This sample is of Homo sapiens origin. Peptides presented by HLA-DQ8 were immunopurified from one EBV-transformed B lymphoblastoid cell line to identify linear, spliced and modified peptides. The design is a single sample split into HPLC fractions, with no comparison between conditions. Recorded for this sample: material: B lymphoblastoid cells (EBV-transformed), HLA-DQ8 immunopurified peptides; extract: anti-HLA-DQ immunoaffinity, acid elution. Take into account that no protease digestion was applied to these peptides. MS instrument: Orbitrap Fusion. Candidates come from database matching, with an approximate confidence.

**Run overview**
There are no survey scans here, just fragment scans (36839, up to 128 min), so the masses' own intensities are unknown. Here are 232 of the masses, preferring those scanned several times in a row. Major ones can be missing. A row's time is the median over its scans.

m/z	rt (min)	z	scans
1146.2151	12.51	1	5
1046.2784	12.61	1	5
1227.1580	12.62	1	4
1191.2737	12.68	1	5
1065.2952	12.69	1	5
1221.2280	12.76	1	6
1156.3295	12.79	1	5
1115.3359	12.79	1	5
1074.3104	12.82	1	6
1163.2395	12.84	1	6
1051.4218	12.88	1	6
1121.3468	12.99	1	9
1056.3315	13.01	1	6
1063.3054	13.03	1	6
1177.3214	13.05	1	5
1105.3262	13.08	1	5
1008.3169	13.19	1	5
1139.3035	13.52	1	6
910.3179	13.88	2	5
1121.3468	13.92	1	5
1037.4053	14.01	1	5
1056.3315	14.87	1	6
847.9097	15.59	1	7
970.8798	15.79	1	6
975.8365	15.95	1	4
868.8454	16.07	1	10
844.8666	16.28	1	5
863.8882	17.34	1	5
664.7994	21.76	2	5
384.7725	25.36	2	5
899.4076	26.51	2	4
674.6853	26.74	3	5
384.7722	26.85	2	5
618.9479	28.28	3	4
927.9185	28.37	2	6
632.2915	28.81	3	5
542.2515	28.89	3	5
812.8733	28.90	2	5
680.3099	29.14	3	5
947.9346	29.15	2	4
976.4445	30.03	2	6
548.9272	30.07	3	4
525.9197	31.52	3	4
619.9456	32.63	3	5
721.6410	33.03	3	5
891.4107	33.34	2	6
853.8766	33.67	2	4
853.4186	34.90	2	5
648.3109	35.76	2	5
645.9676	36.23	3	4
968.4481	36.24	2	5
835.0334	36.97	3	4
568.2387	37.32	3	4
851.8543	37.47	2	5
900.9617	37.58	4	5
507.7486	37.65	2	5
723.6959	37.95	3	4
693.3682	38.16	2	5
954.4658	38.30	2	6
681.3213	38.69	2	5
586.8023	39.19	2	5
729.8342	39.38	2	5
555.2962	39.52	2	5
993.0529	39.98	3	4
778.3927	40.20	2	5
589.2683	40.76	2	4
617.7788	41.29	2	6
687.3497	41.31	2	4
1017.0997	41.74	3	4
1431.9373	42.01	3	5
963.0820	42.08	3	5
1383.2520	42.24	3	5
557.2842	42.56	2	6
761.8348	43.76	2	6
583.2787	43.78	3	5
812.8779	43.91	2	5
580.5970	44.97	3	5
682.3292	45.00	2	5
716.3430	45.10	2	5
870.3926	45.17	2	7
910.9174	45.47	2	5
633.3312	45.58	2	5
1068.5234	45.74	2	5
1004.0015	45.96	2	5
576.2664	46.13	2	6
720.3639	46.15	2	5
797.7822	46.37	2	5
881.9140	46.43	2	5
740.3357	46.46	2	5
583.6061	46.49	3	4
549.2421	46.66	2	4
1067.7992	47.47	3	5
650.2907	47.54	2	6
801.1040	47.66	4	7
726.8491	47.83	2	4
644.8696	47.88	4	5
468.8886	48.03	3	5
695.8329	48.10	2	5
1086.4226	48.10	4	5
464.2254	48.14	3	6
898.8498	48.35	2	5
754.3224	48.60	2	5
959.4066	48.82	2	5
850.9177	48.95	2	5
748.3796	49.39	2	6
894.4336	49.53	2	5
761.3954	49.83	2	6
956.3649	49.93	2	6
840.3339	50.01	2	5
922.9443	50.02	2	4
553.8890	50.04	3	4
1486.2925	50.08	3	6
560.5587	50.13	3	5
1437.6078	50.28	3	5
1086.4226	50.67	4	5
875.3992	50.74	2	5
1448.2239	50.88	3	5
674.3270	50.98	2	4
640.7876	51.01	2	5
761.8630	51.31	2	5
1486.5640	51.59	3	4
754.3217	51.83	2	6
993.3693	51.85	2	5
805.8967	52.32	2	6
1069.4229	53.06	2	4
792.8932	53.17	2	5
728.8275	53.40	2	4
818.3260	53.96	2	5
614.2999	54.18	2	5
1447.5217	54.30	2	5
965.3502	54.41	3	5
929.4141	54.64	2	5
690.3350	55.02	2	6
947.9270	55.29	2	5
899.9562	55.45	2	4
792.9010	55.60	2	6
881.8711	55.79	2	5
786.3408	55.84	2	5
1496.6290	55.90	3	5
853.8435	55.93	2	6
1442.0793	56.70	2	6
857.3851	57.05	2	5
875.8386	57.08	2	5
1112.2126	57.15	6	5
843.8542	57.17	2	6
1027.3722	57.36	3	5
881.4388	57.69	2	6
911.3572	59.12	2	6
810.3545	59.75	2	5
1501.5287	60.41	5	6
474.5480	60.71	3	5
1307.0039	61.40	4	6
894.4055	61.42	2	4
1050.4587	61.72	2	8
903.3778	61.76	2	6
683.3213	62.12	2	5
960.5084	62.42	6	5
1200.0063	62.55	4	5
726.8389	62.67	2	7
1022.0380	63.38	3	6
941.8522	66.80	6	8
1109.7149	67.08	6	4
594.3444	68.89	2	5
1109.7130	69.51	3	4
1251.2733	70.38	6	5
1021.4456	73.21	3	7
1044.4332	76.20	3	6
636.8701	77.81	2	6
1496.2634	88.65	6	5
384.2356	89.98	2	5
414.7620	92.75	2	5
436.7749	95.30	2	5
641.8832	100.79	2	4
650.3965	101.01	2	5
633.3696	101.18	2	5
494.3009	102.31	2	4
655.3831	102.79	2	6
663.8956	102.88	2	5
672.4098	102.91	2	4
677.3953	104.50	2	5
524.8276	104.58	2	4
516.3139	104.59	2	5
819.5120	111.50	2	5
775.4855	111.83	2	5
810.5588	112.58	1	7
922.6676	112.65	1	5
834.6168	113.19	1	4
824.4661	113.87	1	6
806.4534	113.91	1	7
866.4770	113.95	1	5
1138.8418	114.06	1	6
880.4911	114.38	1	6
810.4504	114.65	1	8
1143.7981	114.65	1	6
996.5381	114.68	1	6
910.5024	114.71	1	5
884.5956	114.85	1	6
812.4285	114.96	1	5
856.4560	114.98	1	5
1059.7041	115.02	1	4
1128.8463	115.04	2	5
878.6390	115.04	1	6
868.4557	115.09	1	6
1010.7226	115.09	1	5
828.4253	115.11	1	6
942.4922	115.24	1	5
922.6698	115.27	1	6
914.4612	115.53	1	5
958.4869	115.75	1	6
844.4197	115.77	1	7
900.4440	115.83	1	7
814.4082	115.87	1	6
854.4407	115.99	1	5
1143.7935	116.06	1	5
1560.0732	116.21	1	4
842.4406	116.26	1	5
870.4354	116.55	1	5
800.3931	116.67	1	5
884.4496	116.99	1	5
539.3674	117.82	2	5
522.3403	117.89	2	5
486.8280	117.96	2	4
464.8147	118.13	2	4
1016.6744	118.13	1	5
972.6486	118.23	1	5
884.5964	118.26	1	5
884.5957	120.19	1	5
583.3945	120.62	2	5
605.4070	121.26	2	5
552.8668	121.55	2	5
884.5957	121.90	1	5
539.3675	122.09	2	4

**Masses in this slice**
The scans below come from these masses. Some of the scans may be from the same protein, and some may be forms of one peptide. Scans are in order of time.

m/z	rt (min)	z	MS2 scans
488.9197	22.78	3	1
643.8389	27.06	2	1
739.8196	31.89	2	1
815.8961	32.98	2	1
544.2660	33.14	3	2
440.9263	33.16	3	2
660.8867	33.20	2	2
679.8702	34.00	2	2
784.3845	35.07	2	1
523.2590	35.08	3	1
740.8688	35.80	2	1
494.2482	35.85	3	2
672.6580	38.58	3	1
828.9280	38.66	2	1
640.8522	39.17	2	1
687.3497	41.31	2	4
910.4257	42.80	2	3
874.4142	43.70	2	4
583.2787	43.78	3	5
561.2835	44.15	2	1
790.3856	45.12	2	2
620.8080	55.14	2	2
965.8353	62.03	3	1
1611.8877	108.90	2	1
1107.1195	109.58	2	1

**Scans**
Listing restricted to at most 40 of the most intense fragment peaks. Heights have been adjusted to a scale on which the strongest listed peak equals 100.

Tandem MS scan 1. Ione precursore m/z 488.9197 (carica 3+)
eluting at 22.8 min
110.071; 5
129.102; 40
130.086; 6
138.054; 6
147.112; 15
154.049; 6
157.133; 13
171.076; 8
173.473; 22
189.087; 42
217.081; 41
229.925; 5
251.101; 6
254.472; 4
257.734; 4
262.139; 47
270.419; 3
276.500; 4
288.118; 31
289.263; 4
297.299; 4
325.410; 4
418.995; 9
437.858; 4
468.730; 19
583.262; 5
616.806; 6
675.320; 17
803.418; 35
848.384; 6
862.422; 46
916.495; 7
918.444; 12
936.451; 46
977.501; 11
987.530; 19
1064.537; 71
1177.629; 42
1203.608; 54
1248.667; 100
Best candidate: SEAIKAFRGQDDK (secure, 99%)
From: EH domain-containing protein 4 (EHD4, Q9H223)
What each peak is:
110.071; 5 unknown
129.102; 40 y1-H2O
130.086; 6 y1-NH3
138.054; 6 unknown
147.112; 15 y1
154.049; 6 unknown
157.133; 13 unknown
171.076; 8 unknown
173.473; 22 unknown
189.087; 42 y3++
217.081; 41 b2
229.925; 5 unknown
251.101; 6 unknown
254.472; 4 unknown
257.734; 4 unknown
262.139; 47 y2
270.419; 3 unknown
276.500; 4 unknown
288.118; 31 b3
289.263; 4 unknown
297.299; 4 unknown
325.410; 4 unknown
418.995; 9 unknown
437.858; 4 unknown
468.730; 19 y8++
583.262; 5 unknown
616.806; 6 unknown
675.320; 17 unknown
803.418; 35 unknown
848.384; 6 y7-NH3
862.422; 46 unknown
916.495; 7 unknown
918.444; 12 y8-H2O
936.451; 46 y8
977.501; 11 unknown
987.530; 19 unknown
1064.537; 71 y9
1177.629; 42 y10
1203.608; 54 b11
1248.667; 100 y11

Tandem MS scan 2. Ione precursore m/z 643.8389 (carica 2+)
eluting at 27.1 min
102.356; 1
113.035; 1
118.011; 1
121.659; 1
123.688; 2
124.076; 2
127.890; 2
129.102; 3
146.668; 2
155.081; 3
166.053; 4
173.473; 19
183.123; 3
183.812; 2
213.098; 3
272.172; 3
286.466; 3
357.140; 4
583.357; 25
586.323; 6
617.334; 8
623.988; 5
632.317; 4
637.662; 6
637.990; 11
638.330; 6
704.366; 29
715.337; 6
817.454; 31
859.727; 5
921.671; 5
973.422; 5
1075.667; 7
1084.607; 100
Best candidate: DSPGILSGEKQR (secure, 99%)
From: EH domain-containing protein 4 (EHD4, Q9H223)
What each peak is:
102.356; 1 unknown
113.035; 1 unknown
118.011; 1 unknown
121.659; 1 unknown
123.688; 2 unknown
124.076; 2 unknown
127.890; 2 unknown
129.102; 3 unknown
146.668; 2 unknown
155.081; 3 int PG
166.053; 4 unknown
173.473; 19 unknown
183.123; 3 unknown
183.812; 2 unknown
213.098; 3 unknown
272.172; 3 unknown
286.466; 3 unknown
357.140; 4 b4
583.357; 25 unknown
586.323; 6 y11++
617.334; 8 y5
623.988; 5 unknown
632.317; 4 unknown
637.662; 6 unknown
637.990; 11 unknown
638.330; 6 unknown
704.366; 29 y6
715.337; 6 unknown
817.454; 31 y7
859.727; 5 unknown
921.671; 5 unknown
973.422; 5 unknown
1075.667; 7 unknown
1084.607; 100 y10

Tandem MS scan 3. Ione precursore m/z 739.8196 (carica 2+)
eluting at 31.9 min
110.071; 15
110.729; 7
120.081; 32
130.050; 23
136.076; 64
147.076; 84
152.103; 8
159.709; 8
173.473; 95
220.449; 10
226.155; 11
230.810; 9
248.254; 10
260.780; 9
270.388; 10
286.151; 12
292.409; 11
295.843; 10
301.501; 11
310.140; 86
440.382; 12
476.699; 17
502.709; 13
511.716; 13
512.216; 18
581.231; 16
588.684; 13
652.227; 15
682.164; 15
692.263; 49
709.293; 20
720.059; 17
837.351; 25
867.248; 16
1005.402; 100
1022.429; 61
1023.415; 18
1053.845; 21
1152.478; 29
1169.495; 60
Best candidate: QHDEAQQNAFYQ (secure, 99%)
From: Immunoglobulin G-binding protein A (spa, P38507, Staphylococcus aureus), a common contaminant
What each peak is:
110.071; 15 imm H
110.729; 7 unknown
120.081; 32 imm F
130.050; 23 y1-NH3
136.076; 64 imm Y
147.076; 84 y1
152.103; 8 unknown
159.709; 8 unknown
173.473; 95 unknown
220.449; 10 unknown
226.155; 11 unknown
230.810; 9 unknown
248.254; 10 unknown
260.780; 9 unknown
270.388; 10 unknown
286.151; 12 unknown
292.409; 11 unknown
295.843; 10 unknown
301.501; 11 unknown
310.140; 86 y2
440.382; 12 unknown
476.699; 17 unknown
502.709; 13 b9-H2O++
511.716; 13 b9++
512.216; 18 unknown
581.231; 16 b5
588.684; 13 unknown
652.227; 15 unknown
682.164; 15 unknown
692.263; 49 b6-NH3
709.293; 20 b6
720.059; 17 unknown
837.351; 25 b7
867.248; 16 unknown
1005.402; 100 b9-NH3
1022.429; 61 b9
1023.415; 18 unknown
1053.845; 21 unknown
1152.478; 29 b10-NH3
1169.495; 60 b10

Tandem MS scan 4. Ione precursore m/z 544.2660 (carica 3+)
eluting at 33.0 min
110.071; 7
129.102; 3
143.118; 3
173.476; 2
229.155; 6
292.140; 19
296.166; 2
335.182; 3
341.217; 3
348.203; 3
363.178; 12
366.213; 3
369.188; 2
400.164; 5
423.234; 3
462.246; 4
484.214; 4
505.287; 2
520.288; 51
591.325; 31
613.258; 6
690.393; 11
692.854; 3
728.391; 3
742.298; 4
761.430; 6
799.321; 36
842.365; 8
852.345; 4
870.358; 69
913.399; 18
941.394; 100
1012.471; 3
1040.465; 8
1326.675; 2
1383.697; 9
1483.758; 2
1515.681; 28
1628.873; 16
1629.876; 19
Best candidate: RPDDEEGAAVAPGHPL (secure, 99%)
From: Choline/ethanolamine transporter FLVCR1 (FLVCR1, Q9Y5Y0)
What each peak is:
110.071; 7 imm H
129.102; 3 unknown
143.118; 3 unknown
173.476; 2 unknown
229.155; 6 y2
292.140; 19 int PGH
296.166; 2 y6++
335.182; 3 unknown
341.217; 3 unknown
348.203; 3 y3-H2O
363.178; 12 int APGH
366.213; 3 y3
369.188; 2 b3
400.164; 5 b7++
423.234; 3 y4
462.246; 4 unknown
484.214; 4 b4
505.287; 2 unknown
520.288; 51 y5
591.325; 31 y6
613.258; 6 b5
690.393; 11 y7
692.854; 3 unknown
728.391; 3 unknown
742.298; 4 b6
761.430; 6 y8
799.321; 36 b7
842.365; 8 a8
852.345; 4 b8-H2O
870.358; 69 b8
913.399; 18 a9
941.394; 100 b9
1012.471; 3 a10
1040.465; 8 b10
1326.675; 2 unknown
1383.697; 9 unknown
1483.758; 2 unknown
1515.681; 28 unknown
1628.873; 16 unknown
1629.876; 19 unknown

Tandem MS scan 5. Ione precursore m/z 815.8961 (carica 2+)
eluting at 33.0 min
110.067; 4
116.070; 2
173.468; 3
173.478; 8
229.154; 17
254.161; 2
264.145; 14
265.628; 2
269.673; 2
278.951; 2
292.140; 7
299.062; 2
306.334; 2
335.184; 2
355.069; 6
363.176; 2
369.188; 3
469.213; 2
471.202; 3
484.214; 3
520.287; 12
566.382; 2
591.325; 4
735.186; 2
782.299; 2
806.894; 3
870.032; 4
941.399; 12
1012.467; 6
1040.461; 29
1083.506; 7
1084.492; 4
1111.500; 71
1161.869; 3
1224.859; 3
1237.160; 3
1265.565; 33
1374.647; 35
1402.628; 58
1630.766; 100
Same neutral mass as scan 4, in a different charge state and at about the same time. Recurring here: scan 4's b3, b4, b9, b10, y2, y5 and y6.
Best candidate: RPDDEEGAAVAPGHPL (secure, 99%)
From: Choline/ethanolamine transporter FLVCR1 (FLVCR1, Q9Y5Y0)
What each peak is:
110.067; 4 unknown
116.070; 2 unknown
173.468; 3 unknown
173.478; 8 unknown
229.154; 17 y2
254.161; 2 b2
264.145; 14 unknown
265.628; 2 unknown
269.673; 2 unknown
278.951; 2 unknown
292.140; 7 int PGH
299.062; 2 unknown
306.334; 2 unknown
335.184; 2 unknown
355.069; 6 unknown
363.176; 2 int APGH
369.188; 3 b3
469.213; 2 unknown
471.202; 3 b9++
484.214; 3 b4
520.287; 12 y5
566.382; 2 unknown
591.325; 4 y6
735.186; 2 unknown
782.299; 2 b7-NH3
806.894; 3 precursor-H2O++
870.032; 4 unknown
941.399; 12 b9
1012.467; 6 a10
1040.461; 29 b10
1083.506; 7 a11
1084.492; 4 unknown
1111.500; 71 b11
1161.869; 3 unknown
1224.859; 3 unknown
1237.160; 3 unknown
1265.565; 33 b13
1374.647; 35 a14
1402.628; 58 b14
1630.766; 100 unknown

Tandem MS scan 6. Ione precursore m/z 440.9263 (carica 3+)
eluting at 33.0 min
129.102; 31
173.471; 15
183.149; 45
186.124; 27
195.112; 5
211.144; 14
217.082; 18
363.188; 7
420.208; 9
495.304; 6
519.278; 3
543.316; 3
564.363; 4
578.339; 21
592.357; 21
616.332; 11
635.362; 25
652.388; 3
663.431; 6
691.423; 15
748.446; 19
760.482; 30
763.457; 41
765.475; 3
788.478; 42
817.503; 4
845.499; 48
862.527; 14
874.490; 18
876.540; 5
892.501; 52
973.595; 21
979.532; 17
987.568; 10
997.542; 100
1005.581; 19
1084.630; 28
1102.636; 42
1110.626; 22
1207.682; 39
Best candidate: LPLPRGAPVGKES (secure, 98%)
From: Choline/ethanolamine transporter FLVCR1 (FLVCR1, Q9Y5Y0)
What each peak is:
129.102; 31 unknown
173.471; 15 unknown
183.149; 45 a2
186.124; 27 unknown
195.112; 5 unknown
211.144; 14 b2
217.082; 18 y2-H2O
363.188; 7 y3
420.208; 9 y4
495.304; 6 unknown
519.278; 3 y5
543.316; 3 unknown
564.363; 4 unknown
578.339; 21 int PRGAPV
592.357; 21 int PLPRGA
616.332; 11 y6
635.362; 25 unknown
652.388; 3 unknown
663.431; 6 unknown
691.423; 15 unknown
748.446; 19 unknown
760.482; 30 unknown
763.457; 41 unknown
765.475; 3 unknown
788.478; 42 unknown
817.503; 4 unknown
845.499; 48 unknown
862.527; 14 unknown
874.490; 18 unknown
876.540; 5 unknown
892.501; 52 unknown
973.595; 21 unknown
979.532; 17 y10-H2O
987.568; 10 unknown
997.542; 100 y10
1005.581; 19 unknown
1084.630; 28 unknown
1102.636; 42 unknown
1110.626; 22 y11
1207.682; 39 y12

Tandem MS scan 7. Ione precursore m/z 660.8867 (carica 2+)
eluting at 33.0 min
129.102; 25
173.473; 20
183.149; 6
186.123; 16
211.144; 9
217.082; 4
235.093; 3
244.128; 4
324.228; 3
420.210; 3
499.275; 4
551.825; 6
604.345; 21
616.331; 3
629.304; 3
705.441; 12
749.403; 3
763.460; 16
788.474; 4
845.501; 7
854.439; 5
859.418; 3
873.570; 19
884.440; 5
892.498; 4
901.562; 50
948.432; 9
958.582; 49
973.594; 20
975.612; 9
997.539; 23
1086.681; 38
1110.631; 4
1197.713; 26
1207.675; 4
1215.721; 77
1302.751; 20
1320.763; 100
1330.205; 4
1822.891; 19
Same neutral mass as scan 6, in a different charge state and at about the same time. Shared peaks include that scan's b2, y4, y6, y10, y11 and y12.
Best candidate: LPLPRGAPVGKES (secure, 99%)
From: Choline/ethanolamine transporter FLVCR1 (FLVCR1, Q9Y5Y0)
What each peak is:
129.102; 25 unknown
173.473; 20 unknown
183.149; 6 a2
186.123; 16 int GK
211.144; 9 b2
217.082; 4 y2-H2O
235.093; 3 y2
244.128; 4 unknown
324.228; 3 b3
420.210; 3 y4
499.275; 4 y10++
551.825; 6 unknown
604.345; 21 y12++
616.331; 3 y6
629.304; 3 unknown
705.441; 12 b7
749.403; 3 unknown
763.460; 16 unknown
788.474; 4 unknown
845.501; 7 unknown
854.439; 5 unknown
859.418; 3 unknown
873.570; 19 a9
884.440; 5 unknown
892.498; 4 unknown
901.562; 50 b9
948.432; 9 unknown
958.582; 49 b10
973.594; 20 unknown
975.612; 9 unknown
997.539; 23 y10
1086.681; 38 b11
1110.631; 4 y11
1197.713; 26 b12-H2O
1207.675; 4 y12
1215.721; 77 b12
1302.751; 20 unknown
1320.763; 100 precursor
1330.205; 4 unknown
1822.891; 19 unknown

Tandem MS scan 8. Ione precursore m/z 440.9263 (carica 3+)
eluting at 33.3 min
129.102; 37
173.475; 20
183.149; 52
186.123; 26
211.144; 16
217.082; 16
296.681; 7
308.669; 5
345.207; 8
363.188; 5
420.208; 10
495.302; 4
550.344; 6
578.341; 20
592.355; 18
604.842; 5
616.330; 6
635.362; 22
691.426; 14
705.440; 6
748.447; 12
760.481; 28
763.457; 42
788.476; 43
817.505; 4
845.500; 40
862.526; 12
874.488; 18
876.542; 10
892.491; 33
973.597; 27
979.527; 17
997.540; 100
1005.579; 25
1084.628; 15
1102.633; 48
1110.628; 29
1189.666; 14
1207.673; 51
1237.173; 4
The same precursor as scan 6 and at about the same time. Shared peaks include that scan's b2, y3, y4, y6, y10, y11 and y12.
Best candidate: LPLPRGAPVGKES (secure, 99%)
From: Choline/ethanolamine transporter FLVCR1 (FLVCR1, Q9Y5Y0)
What each peak is:
129.102; 37 unknown
173.475; 20 unknown
183.149; 52 a2
186.123; 26 unknown
211.144; 16 b2
217.082; 16 y2-H2O
296.681; 7 unknown
308.669; 5 y6++
345.207; 8 unknown
363.188; 5 y3
420.208; 10 y4
495.302; 4 unknown
550.344; 6 unknown
578.341; 20 int PRGAPV
592.355; 18 int PLPRGA
604.842; 5 unknown
616.330; 6 y6
635.362; 22 unknown
691.426; 14 unknown
705.440; 6 b7
748.447; 12 unknown
760.481; 28 unknown
763.457; 42 unknown
788.476; 43 unknown
817.505; 4 unknown
845.500; 40 unknown
862.526; 12 unknown
874.488; 18 unknown
876.542; 10 unknown
892.491; 33 unknown
973.597; 27 unknown
979.527; 17 y10-H2O
997.540; 100 y10
1005.579; 25 unknown
1084.628; 15 unknown
1102.633; 48 unknown
1110.628; 29 y11
1189.666; 14 y12-H2O
1207.673; 51 y12
1237.173; 4 unknown

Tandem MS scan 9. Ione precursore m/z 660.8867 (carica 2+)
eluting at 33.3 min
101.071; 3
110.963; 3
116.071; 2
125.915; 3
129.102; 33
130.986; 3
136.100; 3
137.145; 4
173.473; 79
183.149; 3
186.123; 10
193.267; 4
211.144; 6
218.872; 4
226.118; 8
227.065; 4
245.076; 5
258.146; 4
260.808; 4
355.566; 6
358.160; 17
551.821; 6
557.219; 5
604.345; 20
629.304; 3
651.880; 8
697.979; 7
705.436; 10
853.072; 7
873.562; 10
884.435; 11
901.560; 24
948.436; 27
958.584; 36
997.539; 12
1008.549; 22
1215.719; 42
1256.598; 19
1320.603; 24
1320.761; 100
The same precursor as scan 7 and at about the same time. The peaks in common include scan 7's b2, b7, b9, b10, b12, y10 and y12++.
Best candidate: LPLPRGAPVGKES (secure, 99%)
From: Choline/ethanolamine transporter FLVCR1 (FLVCR1, Q9Y5Y0)
What each peak is:
101.071; 3 unknown
110.963; 3 unknown
116.071; 2 unknown
125.915; 3 unknown
129.102; 33 unknown
130.986; 3 unknown
136.100; 3 unknown
137.145; 4 unknown
173.473; 79 unknown
183.149; 3 a2
186.123; 10 unknown
193.267; 4 unknown
211.144; 6 b2
218.872; 4 unknown
226.118; 8 int GAP
227.065; 4 unknown
245.076; 5 unknown
258.146; 4 unknown
260.808; 4 unknown
355.566; 6 unknown
358.160; 17 unknown
551.821; 6 unknown
557.219; 5 unknown
604.345; 20 y12++
629.304; 3 unknown
651.880; 8 precursor-H2O++
697.979; 7 unknown
705.436; 10 b7
853.072; 7 unknown
873.562; 10 a9
884.435; 11 unknown
901.560; 24 b9
948.436; 27 unknown
958.584; 36 b10
997.539; 12 y10
1008.549; 22 unknown
1215.719; 42 b12
1256.598; 19 unknown
1320.603; 24 unknown
1320.761; 100 precursor

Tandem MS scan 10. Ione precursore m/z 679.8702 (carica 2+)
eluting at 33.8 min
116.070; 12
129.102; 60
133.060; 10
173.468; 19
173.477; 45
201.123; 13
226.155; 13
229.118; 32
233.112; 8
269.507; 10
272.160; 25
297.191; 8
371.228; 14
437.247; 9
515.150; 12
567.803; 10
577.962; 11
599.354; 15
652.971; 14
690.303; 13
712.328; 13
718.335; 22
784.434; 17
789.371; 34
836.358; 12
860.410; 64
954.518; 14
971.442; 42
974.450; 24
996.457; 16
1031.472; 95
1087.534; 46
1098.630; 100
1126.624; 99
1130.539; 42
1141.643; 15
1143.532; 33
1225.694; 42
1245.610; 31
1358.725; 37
Best candidate: KPAPDFKATAVVD (probable, 90%)
From: Peroxiredoxin-2 (PRDX2, P32119)
What each peak is:
116.070; 12 unknown
129.102; 60 unknown
133.060; 10 unknown
173.468; 19 unknown
173.477; 45 unknown
201.123; 13 unknown
226.155; 13 b2
229.118; 32 unknown
233.112; 8 y2
269.507; 10 unknown
272.160; 25 unknown
297.191; 8 b3
371.228; 14 unknown
437.247; 9 unknown
515.150; 12 unknown
567.803; 10 unknown
577.962; 11 unknown
599.354; 15 unknown
652.971; 14 unknown
690.303; 13 unknown
712.328; 13 unknown
718.335; 22 unknown
784.434; 17 b7
789.371; 34 unknown
836.358; 12 unknown
860.410; 64 unknown
954.518; 14 unknown
971.442; 42 unknown
974.450; 24 unknown
996.457; 16 unknown
1031.472; 95 unknown
1087.534; 46 unknown
1098.630; 100 a11
1126.624; 99 b11
1130.539; 42 unknown
1141.643; 15 unknown
1143.532; 33 unknown
1225.694; 42 b12
1245.610; 31 unknown
1358.725; 37 precursor

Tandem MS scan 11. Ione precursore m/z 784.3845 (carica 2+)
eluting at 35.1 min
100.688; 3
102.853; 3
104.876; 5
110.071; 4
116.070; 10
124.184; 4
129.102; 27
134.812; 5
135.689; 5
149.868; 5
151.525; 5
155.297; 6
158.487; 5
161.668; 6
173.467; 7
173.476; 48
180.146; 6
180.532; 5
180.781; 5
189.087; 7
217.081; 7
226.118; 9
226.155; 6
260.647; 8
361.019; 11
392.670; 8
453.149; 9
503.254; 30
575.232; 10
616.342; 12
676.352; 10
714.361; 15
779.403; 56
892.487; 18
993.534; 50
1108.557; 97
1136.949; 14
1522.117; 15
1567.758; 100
Best candidate: SEDKDTLYIGAREA (secure, 99%)
From: Semaphorin-4D (SEMA4D, Q92854)
What each peak is:
100.688; 3 unknown
102.853; 3 unknown
104.876; 5 unknown
110.071; 4 unknown
116.070; 10 unknown
124.184; 4 unknown
129.102; 27 unknown
134.812; 5 unknown
135.689; 5 unknown
149.868; 5 unknown
151.525; 5 unknown
155.297; 6 unknown
158.487; 5 unknown
161.668; 6 unknown
173.467; 7 unknown
173.476; 48 unknown
180.146; 6 unknown
180.532; 5 unknown
180.781; 5 unknown
189.087; 7 a2
217.081; 7 b2
226.118; 9 unknown
226.155; 6 unknown
260.647; 8 unknown
361.019; 11 unknown
392.670; 8 unknown
453.149; 9 unknown
503.254; 30 y5
575.232; 10 b5
616.342; 12 y6
676.352; 10 y12++
714.361; 15 unknown
779.403; 56 y7
892.487; 18 y8
993.534; 50 y9
1108.557; 97 y10
1136.949; 14 unknown
1522.117; 15 unknown
1567.758; 100 precursor

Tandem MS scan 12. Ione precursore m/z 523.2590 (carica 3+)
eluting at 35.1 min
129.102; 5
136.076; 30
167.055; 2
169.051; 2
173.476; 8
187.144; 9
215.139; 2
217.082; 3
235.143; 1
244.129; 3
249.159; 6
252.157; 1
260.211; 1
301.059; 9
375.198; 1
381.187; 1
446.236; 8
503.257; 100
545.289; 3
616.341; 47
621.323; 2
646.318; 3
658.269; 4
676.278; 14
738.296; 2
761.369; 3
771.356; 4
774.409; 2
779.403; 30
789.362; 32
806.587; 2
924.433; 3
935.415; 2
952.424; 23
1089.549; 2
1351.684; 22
The same neutral mass as scan 11, in a different charge state and at about the same time. Recurring here: scan 11's b2, y5, y6 and y7.
Best candidate: SEDKDTLYIGAREA (secure, 99%)
From: Semaphorin-4D (SEMA4D, Q92854)
What each peak is:
129.102; 5 unknown
136.076; 30 imm Y
167.055; 2 unknown
169.051; 2 unknown
173.476; 8 unknown
187.144; 9 int TL-CO
215.139; 2 int TL
217.082; 3 b2
235.143; 1 unknown
244.129; 3 int DK
249.159; 6 unknown
252.157; 1 unknown
260.211; 1 unknown
301.059; 9 unknown
375.198; 1 y3
381.187; 1 unknown
446.236; 8 y4
503.257; 100 y5
545.289; 3 unknown
616.341; 47 y6
621.323; 2 unknown
646.318; 3 unknown
658.269; 4 b6-H2O
676.278; 14 b6
738.296; 2 unknown
761.369; 3 a7
771.356; 4 b7-H2O
774.409; 2 unknown
779.403; 30 y7
789.362; 32 b7
806.587; 2 unknown
924.433; 3 a8
935.415; 2 unknown
952.424; 23 b8
1089.549; 2 unknown
1351.684; 22 y12

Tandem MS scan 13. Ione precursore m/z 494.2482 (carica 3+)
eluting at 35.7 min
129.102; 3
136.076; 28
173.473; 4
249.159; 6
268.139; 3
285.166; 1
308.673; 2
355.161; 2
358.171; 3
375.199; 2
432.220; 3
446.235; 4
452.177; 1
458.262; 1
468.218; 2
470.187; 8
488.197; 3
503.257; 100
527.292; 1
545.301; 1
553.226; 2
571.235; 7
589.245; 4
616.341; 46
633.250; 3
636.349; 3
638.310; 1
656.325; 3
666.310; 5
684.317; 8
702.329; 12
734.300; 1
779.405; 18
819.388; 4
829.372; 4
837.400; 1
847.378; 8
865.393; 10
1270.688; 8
Against scan 11, the neutral mass is about 87.03 Da lighter. Shared peaks include scan 11's y5, y6 and y7. Shifted by that mass: that scan's b5 to 488.197 (b4 here).
Best candidate: EDKDTLYIGAREA (secure, 99%)
From: Semaphorin-4D (SEMA4D, Q92854)
What each peak is:
129.102; 3 unknown
136.076; 28 imm Y
173.473; 4 unknown
249.159; 6 unknown
268.139; 3 unknown
285.166; 1 int GAR
308.673; 2 y6++
355.161; 2 b3-H2O
358.171; 3 y3-NH3
375.199; 2 y3
432.220; 3 unknown
446.235; 4 y4
452.177; 1 unknown
458.262; 1 int KDTL
468.218; 2 unknown
470.187; 8 b4-H2O
488.197; 3 b4
503.257; 100 y5
527.292; 1 unknown
545.301; 1 unknown
553.226; 2 unknown
571.235; 7 b5-H2O
589.245; 4 b5
616.341; 46 y6
633.250; 3 unknown
636.349; 3 unknown
638.310; 1 unknown
656.325; 3 unknown
666.310; 5 unknown
684.317; 8 b6-H2O
702.329; 12 b6
734.300; 1 unknown
779.405; 18 y7
819.388; 4 unknown
829.372; 4 unknown
837.400; 1 a7
847.378; 8 b7-H2O
865.393; 10 b7
1270.688; 8 unknown

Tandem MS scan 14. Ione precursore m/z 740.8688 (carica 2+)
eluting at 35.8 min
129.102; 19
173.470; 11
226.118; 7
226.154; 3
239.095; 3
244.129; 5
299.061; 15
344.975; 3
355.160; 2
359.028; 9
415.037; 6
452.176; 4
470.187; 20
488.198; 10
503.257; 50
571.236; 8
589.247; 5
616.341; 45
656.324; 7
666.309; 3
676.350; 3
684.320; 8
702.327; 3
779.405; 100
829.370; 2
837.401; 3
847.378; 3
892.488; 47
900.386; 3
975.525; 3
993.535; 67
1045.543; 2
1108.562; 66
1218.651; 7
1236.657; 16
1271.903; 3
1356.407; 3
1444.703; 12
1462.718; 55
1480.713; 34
Same neutral mass as scan 13, in a different charge state and at about the same time. The peaks in common include that scan's b4, b5, b6, y5, y6 and y7.
Best candidate: EDKDTLYIGAREA (secure, 99%)
From: Semaphorin-4D (SEMA4D, Q92854)
What each peak is:
129.102; 19 unknown
173.470; 11 unknown
226.118; 7 unknown
226.154; 3 unknown
239.095; 3 unknown
244.129; 5 int DK
299.061; 15 unknown
344.975; 3 unknown
355.160; 2 b3-H2O
359.028; 9 unknown
415.037; 6 unknown
452.176; 4 unknown
470.187; 20 b4-H2O
488.198; 10 b4
503.257; 50 y5
571.236; 8 b5-H2O
589.247; 5 b5
616.341; 45 y6
656.324; 7 unknown
666.309; 3 unknown
676.350; 3 y12++
684.320; 8 b6-H2O
702.327; 3 b6
779.405; 100 y7
829.370; 2 unknown
837.401; 3 unknown
847.378; 3 b7-H2O
892.488; 47 y8
900.386; 3 unknown
975.525; 3 y9-H2O
993.535; 67 y9
1045.543; 2 unknown
1108.562; 66 y10
1218.651; 7 y11-H2O
1236.657; 16 y11
1271.903; 3 unknown
1356.407; 3 unknown
1444.703; 12 unknown
1462.718; 55 unknown
1480.713; 34 unknown

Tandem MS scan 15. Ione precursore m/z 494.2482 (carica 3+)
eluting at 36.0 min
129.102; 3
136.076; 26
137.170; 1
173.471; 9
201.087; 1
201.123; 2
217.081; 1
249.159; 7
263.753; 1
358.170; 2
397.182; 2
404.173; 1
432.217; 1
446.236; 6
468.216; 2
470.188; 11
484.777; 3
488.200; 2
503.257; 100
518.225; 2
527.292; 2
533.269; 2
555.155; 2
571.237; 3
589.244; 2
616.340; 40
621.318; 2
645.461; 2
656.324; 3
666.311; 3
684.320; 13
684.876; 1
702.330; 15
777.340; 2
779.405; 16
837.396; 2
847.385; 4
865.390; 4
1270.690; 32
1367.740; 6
The same precursor as scan 13 and at about the same time. Shared peaks include that scan's b4, b5, b6, b7, y4, y5, y6 and y7.
Best candidate: EDKDTLYIGAREA (secure, 99%)
From: Semaphorin-4D (SEMA4D, Q92854)
What each peak is:
129.102; 3 unknown
136.076; 26 imm Y
137.170; 1 unknown
173.471; 9 unknown
201.087; 1 y2-H2O
201.123; 2 unknown
217.081; 1 a2
249.159; 7 unknown
263.753; 1 unknown
358.170; 2 y3-NH3
397.182; 2 unknown
404.173; 1 unknown
432.217; 1 unknown
446.236; 6 y4
468.216; 2 unknown
470.188; 11 b4-H2O
484.777; 3 unknown
488.200; 2 b4
503.257; 100 y5
518.225; 2 unknown
527.292; 2 unknown
533.269; 2 unknown
555.155; 2 unknown
571.237; 3 b5-H2O
589.244; 2 b5
616.340; 40 y6
621.318; 2 unknown
645.461; 2 unknown
656.324; 3 unknown
666.311; 3 unknown
684.320; 13 b6-H2O
684.876; 1 unknown
702.330; 15 b6
777.340; 2 unknown
779.405; 16 y7
837.396; 2 a7
847.385; 4 b7-H2O
865.390; 4 b7
1270.690; 32 unknown
1367.740; 6 unknown

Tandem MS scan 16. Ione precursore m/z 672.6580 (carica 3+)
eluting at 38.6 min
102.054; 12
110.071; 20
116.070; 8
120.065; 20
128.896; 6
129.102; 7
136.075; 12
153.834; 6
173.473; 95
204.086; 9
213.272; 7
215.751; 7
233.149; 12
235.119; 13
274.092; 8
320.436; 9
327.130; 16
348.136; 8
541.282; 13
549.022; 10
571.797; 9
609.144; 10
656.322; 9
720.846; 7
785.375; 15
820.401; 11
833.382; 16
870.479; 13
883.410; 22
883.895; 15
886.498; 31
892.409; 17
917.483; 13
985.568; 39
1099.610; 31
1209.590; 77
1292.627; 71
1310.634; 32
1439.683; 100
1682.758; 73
Best candidate: HPKPALDTGYETEQDTIT (probable, 90%)
From: Semaphorin-4D (SEMA4D, Q92854)
What each peak is:
102.054; 12 y1-H2O
110.071; 20 imm H
116.070; 8 unknown
120.065; 20 y1
128.896; 6 unknown
129.102; 7 unknown
136.075; 12 imm Y
153.834; 6 unknown
173.473; 95 unknown
204.086; 9 unknown
213.272; 7 unknown
215.751; 7 unknown
233.149; 12 y2
235.119; 13 b2
274.092; 8 unknown
320.436; 9 unknown
327.130; 16 unknown
348.136; 8 unknown
541.282; 13 unknown
549.022; 10 unknown
571.797; 9 unknown
609.144; 10 unknown
656.322; 9 unknown
720.846; 7 unknown
785.375; 15 unknown
820.401; 11 unknown
833.382; 16 unknown
870.479; 13 unknown
883.410; 22 b16-H2O++
883.895; 15 b16-NH3++
886.498; 31 unknown
892.409; 17 b16++
917.483; 13 b9
985.568; 39 unknown
1099.610; 31 unknown
1209.590; 77 b11
1292.627; 71 b12-H2O
1310.634; 32 b12
1439.683; 100 b13
1682.758; 73 b15

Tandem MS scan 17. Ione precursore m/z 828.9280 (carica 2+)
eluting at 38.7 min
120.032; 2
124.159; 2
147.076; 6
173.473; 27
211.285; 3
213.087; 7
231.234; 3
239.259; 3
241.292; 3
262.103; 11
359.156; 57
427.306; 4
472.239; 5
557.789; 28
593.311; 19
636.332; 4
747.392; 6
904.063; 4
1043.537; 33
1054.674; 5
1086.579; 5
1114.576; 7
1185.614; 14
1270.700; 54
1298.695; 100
Best candidate: RPGPGAGPGPAAGAALPDQ (probable, 90%)
From: Programmed cell death protein 6 (PDCD6, O75340)
What each peak is:
120.032; 2 unknown
124.159; 2 unknown
147.076; 6 y1
173.473; 27 unknown
211.285; 3 unknown
213.087; 7 int PD
231.234; 3 unknown
239.259; 3 unknown
241.292; 3 unknown
262.103; 11 y2
359.156; 57 y3
427.306; 4 unknown
472.239; 5 y4
557.789; 28 b14++
593.311; 19 b7
636.332; 4 unknown
747.392; 6 b9
904.063; 4 unknown
1043.537; 33 b13
1054.674; 5 unknown
1086.579; 5 a14
1114.576; 7 b14
1185.614; 14 b15
1270.700; 54 a16
1298.695; 100 b16

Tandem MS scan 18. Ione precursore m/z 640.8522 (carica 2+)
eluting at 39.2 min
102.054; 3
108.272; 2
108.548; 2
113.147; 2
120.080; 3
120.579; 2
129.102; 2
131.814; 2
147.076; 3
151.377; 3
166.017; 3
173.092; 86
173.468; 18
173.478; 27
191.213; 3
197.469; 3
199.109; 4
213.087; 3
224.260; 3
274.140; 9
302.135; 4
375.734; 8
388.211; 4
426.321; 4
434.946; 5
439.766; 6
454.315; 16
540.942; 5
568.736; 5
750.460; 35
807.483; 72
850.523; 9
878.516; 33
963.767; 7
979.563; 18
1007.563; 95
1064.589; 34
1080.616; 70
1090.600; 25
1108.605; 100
Best candidate: ARLLPAGAGAETPG (probable, 90%)
From: Choline/ethanolamine transporter FLVCR1 (FLVCR1, Q9Y5Y0)
What each peak is:
102.054; 3 imm E
108.272; 2 unknown
108.548; 2 unknown
113.147; 2 unknown
120.080; 3 unknown
120.579; 2 unknown
129.102; 2 unknown
131.814; 2 unknown
147.076; 3 unknown
151.377; 3 unknown
166.017; 3 unknown
173.092; 86 y2
173.468; 18 unknown
173.478; 27 unknown
191.213; 3 unknown
197.469; 3 unknown
199.109; 4 int TP
213.087; 3 unknown
224.260; 3 unknown
274.140; 9 y3
302.135; 4 int AET
375.734; 8 b8++
388.211; 4 unknown
426.321; 4 a4
434.946; 5 unknown
439.766; 6 b10++
454.315; 16 b4
540.942; 5 unknown
568.736; 5 unknown
750.460; 35 b8
807.483; 72 b9
850.523; 9 a10
878.516; 33 b10
963.767; 7 unknown
979.563; 18 a11
1007.563; 95 b11
1064.589; 34 unknown
1080.616; 70 a12
1090.600; 25 b12-H2O
1108.605; 100 b12

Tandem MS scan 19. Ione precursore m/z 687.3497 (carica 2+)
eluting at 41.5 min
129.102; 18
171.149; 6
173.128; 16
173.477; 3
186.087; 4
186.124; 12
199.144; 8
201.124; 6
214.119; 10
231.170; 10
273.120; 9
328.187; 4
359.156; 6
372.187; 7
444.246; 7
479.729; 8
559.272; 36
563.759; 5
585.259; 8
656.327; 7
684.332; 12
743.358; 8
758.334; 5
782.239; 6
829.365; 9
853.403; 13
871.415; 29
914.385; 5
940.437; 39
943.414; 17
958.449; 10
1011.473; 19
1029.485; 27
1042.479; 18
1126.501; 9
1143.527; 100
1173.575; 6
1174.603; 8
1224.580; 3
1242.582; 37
Best candidate: SLKDDPSQSANVL (secure, 99%)
From: Immunoglobulin G-binding protein A (spa, P38507, Staphylococcus aureus), a common contaminant
What each peak is:
129.102; 18 unknown
171.149; 6 unknown
173.128; 16 a2
173.477; 3 unknown
186.087; 4 int AN
186.124; 12 int NV-CO
199.144; 8 unknown
201.124; 6 b2
214.119; 10 int NV
231.170; 10 y2
273.120; 9 int SAN
328.187; 4 y3-NH3
359.156; 6 int KDD
372.187; 7 int SANV
444.246; 7 b4
479.729; 8 b9++
559.272; 36 b5
563.759; 5 b11-NH3++
585.259; 8 int PSQSAN
656.327; 7 b6
684.332; 12 unknown
743.358; 8 b7
758.334; 5 unknown
782.239; 6 unknown
829.365; 9 unknown
853.403; 13 b8-H2O
871.415; 29 b8
914.385; 5 unknown
940.437; 39 b9-H2O
943.414; 17 unknown
958.449; 10 b9
1011.473; 19 b10-H2O
1029.485; 27 b10
1042.479; 18 unknown
1126.501; 9 b11-NH3
1143.527; 100 b11
1173.575; 6 y11
1174.603; 8 unknown
1224.580; 3 b12-H2O
1242.582; 37 unknown

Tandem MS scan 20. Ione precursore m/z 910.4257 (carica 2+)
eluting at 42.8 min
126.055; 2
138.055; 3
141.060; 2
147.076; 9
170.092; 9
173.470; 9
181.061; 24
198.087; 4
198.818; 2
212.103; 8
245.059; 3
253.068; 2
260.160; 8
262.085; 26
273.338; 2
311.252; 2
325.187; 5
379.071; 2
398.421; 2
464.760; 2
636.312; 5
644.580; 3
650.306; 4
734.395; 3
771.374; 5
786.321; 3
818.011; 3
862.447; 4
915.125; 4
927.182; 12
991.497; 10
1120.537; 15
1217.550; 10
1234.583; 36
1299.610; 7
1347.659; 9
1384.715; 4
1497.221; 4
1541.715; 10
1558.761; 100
Best candidate: NM(+15.99)PNLNEEQRNGFIQ (secure, 99%)
From: Immunoglobulin G-binding protein A (spa, P38507, Staphylococcus aureus), a common contaminant
What each peak is:
126.055; 2 unknown
138.055; 3 unknown
141.060; 2 unknown
147.076; 9 y1
170.092; 9 unknown
173.470; 9 unknown
181.061; 24 unknown
198.087; 4 b2-CH4SO
198.818; 2 unknown
212.103; 8 int PN
245.059; 3 b2-NH3
253.068; 2 unknown
260.160; 8 y2
262.085; 26 b2
273.338; 2 unknown
311.252; 2 unknown
325.187; 5 int PNL
379.071; 2 unknown
398.421; 2 unknown
464.760; 2 unknown
636.312; 5 b6-CH4SO
644.580; 3 unknown
650.306; 4 unknown
734.395; 3 y6
771.374; 5 y13-NH3++
786.321; 3 unknown
818.011; 3 unknown
862.447; 4 y7
915.125; 4 unknown
927.182; 12 unknown
991.497; 10 y8
1120.537; 15 y9
1217.550; 10 y10-NH3
1234.583; 36 y10
1299.610; 7 unknown
1347.659; 9 y11
1384.715; 4 unknown
1497.221; 4 unknown
1541.715; 10 unknown
1558.761; 100 y13

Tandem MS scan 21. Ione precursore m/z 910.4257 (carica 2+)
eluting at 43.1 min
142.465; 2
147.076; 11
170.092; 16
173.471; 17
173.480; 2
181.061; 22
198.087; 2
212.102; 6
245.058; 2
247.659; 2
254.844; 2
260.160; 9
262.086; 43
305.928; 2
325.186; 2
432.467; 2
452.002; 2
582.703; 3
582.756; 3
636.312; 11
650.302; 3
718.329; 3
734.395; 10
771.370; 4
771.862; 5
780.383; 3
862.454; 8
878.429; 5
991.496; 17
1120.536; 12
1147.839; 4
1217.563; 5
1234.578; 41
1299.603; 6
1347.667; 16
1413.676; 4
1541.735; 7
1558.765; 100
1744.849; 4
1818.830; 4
Same precursor as scan 20 and at about the same time. The peaks in common include that scan's y2, y6, y7, y8, y9, y10, y11 and y13.
Best candidate: NM(+15.99)PNLNEEQRNGFIQ (secure, 99%)
From: Immunoglobulin G-binding protein A (spa, P38507, Staphylococcus aureus), a common contaminant
What each peak is:
142.465; 2 unknown
147.076; 11 y1
170.092; 16 unknown
173.471; 17 unknown
173.480; 2 unknown
181.061; 22 unknown
198.087; 2 b2-CH4SO
212.102; 6 int PN
245.058; 2 b2-NH3
247.659; 2 unknown
254.844; 2 unknown
260.160; 9 y2
262.086; 43 b2
305.928; 2 unknown
325.186; 2 int PNL
432.467; 2 unknown
452.002; 2 unknown
582.703; 3 unknown
582.756; 3 unknown
636.312; 11 b6-CH4SO
650.302; 3 unknown
718.329; 3 unknown
734.395; 10 y6
771.370; 4 y13-NH3++
771.862; 5 unknown
780.383; 3 unknown
862.454; 8 y7
878.429; 5 precursor-CH4SO++
991.496; 17 y8
1120.536; 12 y9
1147.839; 4 unknown
1217.563; 5 y10-NH3
1234.578; 41 y10
1299.603; 6 unknown
1347.667; 16 y11
1413.676; 4 unknown
1541.735; 7 y13-NH3
1558.765; 100 y13
1744.849; 4 unknown
1818.830; 4 unknown

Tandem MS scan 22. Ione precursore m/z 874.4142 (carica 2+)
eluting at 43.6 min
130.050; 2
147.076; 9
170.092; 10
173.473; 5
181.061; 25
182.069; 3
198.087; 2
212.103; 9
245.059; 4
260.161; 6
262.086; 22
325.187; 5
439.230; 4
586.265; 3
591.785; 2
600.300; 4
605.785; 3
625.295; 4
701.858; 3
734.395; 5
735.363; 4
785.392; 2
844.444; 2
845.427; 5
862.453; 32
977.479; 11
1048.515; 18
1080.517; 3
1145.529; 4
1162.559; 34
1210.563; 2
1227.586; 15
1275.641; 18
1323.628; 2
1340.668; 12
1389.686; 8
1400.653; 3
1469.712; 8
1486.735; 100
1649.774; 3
Best candidate: NM(+15.99)PNLNADQRNGFIQ (secure, 99%)
From: Immunoglobulin G-binding protein A (spa, P38507, Staphylococcus aureus), a common contaminant
What each peak is:
130.050; 2 y1-NH3
147.076; 9 y1
170.092; 10 unknown
173.473; 5 unknown
181.061; 25 unknown
182.069; 3 unknown
198.087; 2 b2-CH4SO
212.103; 9 int PN
245.059; 4 b2-NH3
260.161; 6 y2
262.086; 22 b2
325.187; 5 int PNL
439.230; 4 int PNLN
586.265; 3 b5
591.785; 2 unknown
600.300; 4 unknown
605.785; 3 unknown
625.295; 4 int PNLNAD
701.858; 3 unknown
734.395; 5 y6
735.363; 4 y13-NH3++
785.392; 2 unknown
844.444; 2 unknown
845.427; 5 y7-NH3
862.453; 32 y7
977.479; 11 y8
1048.515; 18 y9
1080.517; 3 unknown
1145.529; 4 y10-NH3
1162.559; 34 y10
1210.563; 2 unknown
1227.586; 15 unknown
1275.641; 18 y11
1323.628; 2 unknown
1340.668; 12 unknown
1389.686; 8 y12
1400.653; 3 unknown
1469.712; 8 y13-NH3
1486.735; 100 y13
1649.774; 3 unknown

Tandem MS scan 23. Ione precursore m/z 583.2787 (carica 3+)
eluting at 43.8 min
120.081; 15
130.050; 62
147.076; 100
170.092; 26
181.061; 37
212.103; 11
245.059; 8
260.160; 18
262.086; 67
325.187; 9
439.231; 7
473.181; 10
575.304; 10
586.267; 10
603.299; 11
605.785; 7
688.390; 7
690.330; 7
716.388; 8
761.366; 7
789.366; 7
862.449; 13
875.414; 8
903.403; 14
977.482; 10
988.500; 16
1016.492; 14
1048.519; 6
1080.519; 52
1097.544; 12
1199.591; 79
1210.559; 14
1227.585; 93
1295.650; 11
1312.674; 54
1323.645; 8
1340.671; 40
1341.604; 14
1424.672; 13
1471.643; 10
Same neutral mass as scan 22, in a different charge state and at about the same time. Shared peaks include scan 22's b2, b5, y1, y2, y7, y8 and y9.
Best candidate: NM(+15.99)PNLNADQRNGFIQ (secure, 99%)
From: Immunoglobulin G-binding protein A (spa, P38507, Staphylococcus aureus), a common contaminant
What each peak is:
120.081; 15 imm F
130.050; 62 y1-NH3
147.076; 100 y1
170.092; 26 unknown
181.061; 37 unknown
212.103; 11 unknown
245.059; 8 b2-NH3
260.160; 18 y2
262.086; 67 b2
325.187; 9 int PNL
439.231; 7 int PNLN
473.181; 10 b4
575.304; 10 unknown
586.267; 10 b5
603.299; 11 unknown
605.785; 7 unknown
688.390; 7 unknown
690.330; 7 unknown
716.388; 8 unknown
761.366; 7 unknown
789.366; 7 unknown
862.449; 13 y7
875.414; 8 unknown
903.403; 14 unknown
977.482; 10 y8
988.500; 16 unknown
1016.492; 14 unknown
1048.519; 6 y9
1080.519; 52 unknown
1097.544; 12 unknown
1199.591; 79 unknown
1210.559; 14 unknown
1227.585; 93 unknown
1295.650; 11 unknown
1312.674; 54 unknown
1323.645; 8 unknown
1340.671; 40 unknown
1341.604; 14 b12
1424.672; 13 b13-CH4SO
1471.643; 10 b13-NH3

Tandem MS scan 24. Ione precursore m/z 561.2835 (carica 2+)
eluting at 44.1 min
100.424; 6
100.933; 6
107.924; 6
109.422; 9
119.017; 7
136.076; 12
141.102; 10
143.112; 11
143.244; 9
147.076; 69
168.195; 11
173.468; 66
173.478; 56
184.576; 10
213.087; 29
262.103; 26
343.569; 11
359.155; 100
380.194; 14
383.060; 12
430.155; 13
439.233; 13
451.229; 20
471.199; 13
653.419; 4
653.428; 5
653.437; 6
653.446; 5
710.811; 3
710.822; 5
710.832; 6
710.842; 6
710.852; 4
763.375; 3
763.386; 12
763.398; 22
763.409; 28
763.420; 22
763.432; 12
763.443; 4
Against scan 17, this peptide measures about 535.29 Da lighter. The peaks in common include that scan's y1, y2 and y3. Shifted by that mass: that scan's b16 to 763.409 (b10 here).
Best candidate: GPGPAAGAALPDQ (probable, 90%)
From: Programmed cell death protein 6 (PDCD6, O75340)
What each peak is:
100.424; 6 unknown
100.933; 6 unknown
107.924; 6 unknown
109.422; 9 unknown
119.017; 7 unknown
136.076; 12 unknown
141.102; 10 unknown
143.112; 11 unknown
143.244; 9 unknown
147.076; 69 y1
168.195; 11 unknown
173.468; 66 unknown
173.478; 56 unknown
184.576; 10 unknown
213.087; 29 unknown
262.103; 26 y2
343.569; 11 unknown
359.155; 100 y3
380.194; 14 b5
383.060; 12 unknown
430.155; 13 unknown
439.233; 13 int PAAGAA
451.229; 20 b6
471.199; 13 unknown
653.419; 4 unknown
653.428; 5 unknown
653.437; 6 unknown
653.446; 5 unknown
710.811; 3 unknown
710.822; 5 unknown
710.832; 6 unknown
710.842; 6 unknown
710.852; 4 unknown
763.375; 3 unknown
763.386; 12 unknown
763.398; 22 unknown
763.409; 28 b10
763.420; 22 unknown
763.432; 12 unknown
763.443; 4 unknown

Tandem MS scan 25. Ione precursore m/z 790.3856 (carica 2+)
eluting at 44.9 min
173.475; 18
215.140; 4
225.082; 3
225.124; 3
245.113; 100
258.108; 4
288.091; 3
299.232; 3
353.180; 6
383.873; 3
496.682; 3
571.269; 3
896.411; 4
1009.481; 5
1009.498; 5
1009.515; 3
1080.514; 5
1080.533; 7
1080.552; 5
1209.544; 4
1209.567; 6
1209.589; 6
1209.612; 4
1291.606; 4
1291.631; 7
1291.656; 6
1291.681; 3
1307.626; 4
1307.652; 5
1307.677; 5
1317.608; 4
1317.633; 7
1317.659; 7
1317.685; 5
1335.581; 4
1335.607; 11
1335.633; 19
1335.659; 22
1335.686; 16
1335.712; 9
Best candidate: EIQEALSRSYGTPE (probable, 90%)
From: Charged multivesicular body protein 5 (CHMP5, Q9NZZ3)
What each peak is:
173.475; 18 unknown
215.140; 4 a2
225.082; 3 unknown
225.124; 3 b2-H2O
245.113; 100 y2
258.108; 4 int QE
288.091; 3 unknown
299.232; 3 unknown
353.180; 6 b3-H2O
383.873; 3 unknown
496.682; 3 unknown
571.269; 3 b5
896.411; 4 y8
1009.481; 5 unknown
1009.498; 5 y9
1009.515; 3 unknown
1080.514; 5 unknown
1080.533; 7 y10
1080.552; 5 unknown
1209.544; 4 unknown
1209.567; 6 y11
1209.589; 6 unknown
1209.612; 4 unknown
1291.606; 4 unknown
1291.631; 7 unknown
1291.656; 6 unknown
1291.681; 3 unknown
1307.626; 4 unknown
1307.652; 5 a12
1307.677; 5 unknown
1317.608; 4 unknown
1317.633; 7 b12-H2O
1317.659; 7 unknown
1317.685; 5 unknown
1335.581; 4 unknown
1335.607; 11 unknown
1335.633; 19 unknown
1335.659; 22 b12
1335.686; 16 unknown
1335.712; 9 unknown

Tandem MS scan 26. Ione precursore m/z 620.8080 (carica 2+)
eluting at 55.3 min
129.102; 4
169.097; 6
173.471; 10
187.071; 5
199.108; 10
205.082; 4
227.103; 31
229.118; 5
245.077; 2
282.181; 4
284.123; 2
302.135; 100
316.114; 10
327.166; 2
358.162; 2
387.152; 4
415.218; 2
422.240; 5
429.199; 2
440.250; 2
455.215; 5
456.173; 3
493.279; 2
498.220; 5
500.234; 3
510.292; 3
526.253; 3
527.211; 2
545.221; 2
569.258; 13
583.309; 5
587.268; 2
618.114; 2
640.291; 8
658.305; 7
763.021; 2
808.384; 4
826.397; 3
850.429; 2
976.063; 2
Best candidate: LDEAASAPAIPEG (secure, 99%)
From: Charged multivesicular body protein 5 (CHMP5, Q9NZZ3)
What each peak is:
129.102; 4 unknown
169.097; 6 int AP
173.471; 10 unknown
187.071; 5 y2-H2O
199.108; 10 int PE-CO
205.082; 4 y2
227.103; 31 int PE
229.118; 5 b2
245.077; 2 int DE
282.181; 4 int PAI
284.123; 2 y3-H2O
302.135; 100 y3
316.114; 10 int DEA
327.166; 2 int ASAP
358.162; 2 b3
387.152; 4 int DEAA
415.218; 2 y4
422.240; 5 unknown
429.199; 2 b4
440.250; 2 unknown
455.215; 5 unknown
456.173; 3 unknown
493.279; 2 unknown
498.220; 5 unknown
500.234; 3 b5
510.292; 3 unknown
526.253; 3 unknown
527.211; 2 unknown
545.221; 2 unknown
569.258; 13 b6-H2O
583.309; 5 y6
587.268; 2 b6
618.114; 2 unknown
640.291; 8 b7-H2O
658.305; 7 b7
763.021; 2 unknown
808.384; 4 b9-H2O
826.397; 3 b9
850.429; 2 unknown
976.063; 2 unknown

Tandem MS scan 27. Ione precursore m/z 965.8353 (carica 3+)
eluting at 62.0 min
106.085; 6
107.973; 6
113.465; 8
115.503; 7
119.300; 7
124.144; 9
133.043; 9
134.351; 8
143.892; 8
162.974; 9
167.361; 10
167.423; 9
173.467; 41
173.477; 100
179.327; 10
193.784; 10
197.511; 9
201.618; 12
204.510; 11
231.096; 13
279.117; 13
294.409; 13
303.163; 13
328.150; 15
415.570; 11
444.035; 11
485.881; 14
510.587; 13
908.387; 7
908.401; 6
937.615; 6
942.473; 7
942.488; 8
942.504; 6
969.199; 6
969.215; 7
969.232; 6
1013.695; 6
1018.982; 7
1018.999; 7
Best candidate: no peptide assigned

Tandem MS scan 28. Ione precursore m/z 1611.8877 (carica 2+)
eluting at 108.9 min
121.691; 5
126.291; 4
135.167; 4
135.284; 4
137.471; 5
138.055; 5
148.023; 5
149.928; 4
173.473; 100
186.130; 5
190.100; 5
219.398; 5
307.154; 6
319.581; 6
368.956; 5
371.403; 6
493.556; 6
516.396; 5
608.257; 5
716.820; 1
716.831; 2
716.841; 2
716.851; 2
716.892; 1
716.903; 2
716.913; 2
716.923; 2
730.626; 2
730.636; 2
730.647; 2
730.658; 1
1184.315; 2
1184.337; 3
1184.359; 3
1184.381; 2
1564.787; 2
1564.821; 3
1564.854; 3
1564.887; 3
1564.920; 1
Best candidate: unknown

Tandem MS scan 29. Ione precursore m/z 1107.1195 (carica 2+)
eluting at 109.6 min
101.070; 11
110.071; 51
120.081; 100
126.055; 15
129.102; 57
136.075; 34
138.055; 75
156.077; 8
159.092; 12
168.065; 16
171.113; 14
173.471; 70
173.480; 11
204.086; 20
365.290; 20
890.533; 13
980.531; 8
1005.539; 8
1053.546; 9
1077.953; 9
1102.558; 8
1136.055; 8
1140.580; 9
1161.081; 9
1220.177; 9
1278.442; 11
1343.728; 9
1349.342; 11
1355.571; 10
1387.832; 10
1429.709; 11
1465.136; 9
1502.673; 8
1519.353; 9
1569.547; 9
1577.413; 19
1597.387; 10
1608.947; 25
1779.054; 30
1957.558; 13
Best candidate: none found

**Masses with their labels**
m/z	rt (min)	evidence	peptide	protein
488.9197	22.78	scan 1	SEAIKAFRGQDDK	EHD4
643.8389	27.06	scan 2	DSPGILSGEKQR	EHD4
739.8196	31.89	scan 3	QHDEAQQNAFYQ	spa of Staphylococcus aureus, a contaminant
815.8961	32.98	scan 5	RPDDEEGAAVAPGHPL	FLVCR1
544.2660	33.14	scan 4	RPDDEEGAAVAPGHPL	FLVCR1
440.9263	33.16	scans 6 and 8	LPLPRGAPVGKES	FLVCR1
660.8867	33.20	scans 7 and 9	LPLPRGAPVGKES	FLVCR1
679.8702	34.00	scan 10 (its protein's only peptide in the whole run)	KPAPDFKATAVVD	PRDX2 (rests on one peptide)
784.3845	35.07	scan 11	SEDKDTLYIGAREA	SEMA4D
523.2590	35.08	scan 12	SEDKDTLYIGAREA	SEMA4D
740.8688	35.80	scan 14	EDKDTLYIGAREA	SEMA4D
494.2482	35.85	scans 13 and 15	EDKDTLYIGAREA	SEMA4D
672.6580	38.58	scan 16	HPKPALDTGYETEQDTIT	SEMA4D
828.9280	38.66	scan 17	RPGPGAGPGPAAGAALPDQ	PDCD6
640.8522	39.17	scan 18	ARLLPAGAGAETPG	FLVCR1
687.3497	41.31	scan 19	SLKDDPSQSANVL	spa of Staphylococcus aureus, a contaminant
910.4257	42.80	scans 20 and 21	NM(+15.99)PNLNEEQRNGFIQ	spa of Staphylococcus aureus, a contaminant
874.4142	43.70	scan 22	NM(+15.99)PNLNADQRNGFIQ	spa of Staphylococcus aureus, a contaminant
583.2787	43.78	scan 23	NM(+15.99)PNLNADQRNGFIQ	spa of Staphylococcus aureus, a contaminant
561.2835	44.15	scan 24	GPGPAAGAALPDQ	PDCD6
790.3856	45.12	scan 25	EIQEALSRSYGTPE	CHMP5
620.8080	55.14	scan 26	LDEAASAPAIPEG	CHMP5
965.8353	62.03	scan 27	no label	-
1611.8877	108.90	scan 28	no label	-
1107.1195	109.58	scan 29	no label	-

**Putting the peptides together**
- Scans 1 and 2: 2 peptides of EH domain-containing protein 4 (EHD4, Q9H223). These scans cover residues 156-167 and 204-216 of its 541 residues.
- Scans 3, 19, 20, 21, 22 and 23: 4 peptides of Immunoglobulin G-binding protein A (spa, P38507, Staphylococcus aureus), a common contaminant. These scans cover residues 38-49, 52-79 and 113-127 of its 508 residues.
- Scans 4, 5, 6, 7, 8, 9 and 18: 3 peptides of Choline/ethanolamine transporter FLVCR1 (FLVCR1, Q9Y5Y0). These scans cover residues 3-18, 23-35 and 79-92 of its 555 residues.
- Scans 11, 12, 13, 14, 15 and 16: 3 peptides of Semaphorin-4D (SEMA4D, Q92854). These scans cover residues 56-69 and 806-823 of its 862 residues.
- Scans 17 and 24: 2 peptides of Programmed cell death protein 6 (PDCD6, O75340). These scans cover residues 7-25 of its 191 residues.
- Scans 25 and 26: 2 peptides of Charged multivesicular body protein 5 (CHMP5, Q9NZZ3). These scans cover residues 144-157 and 183-195 of its 219 residues.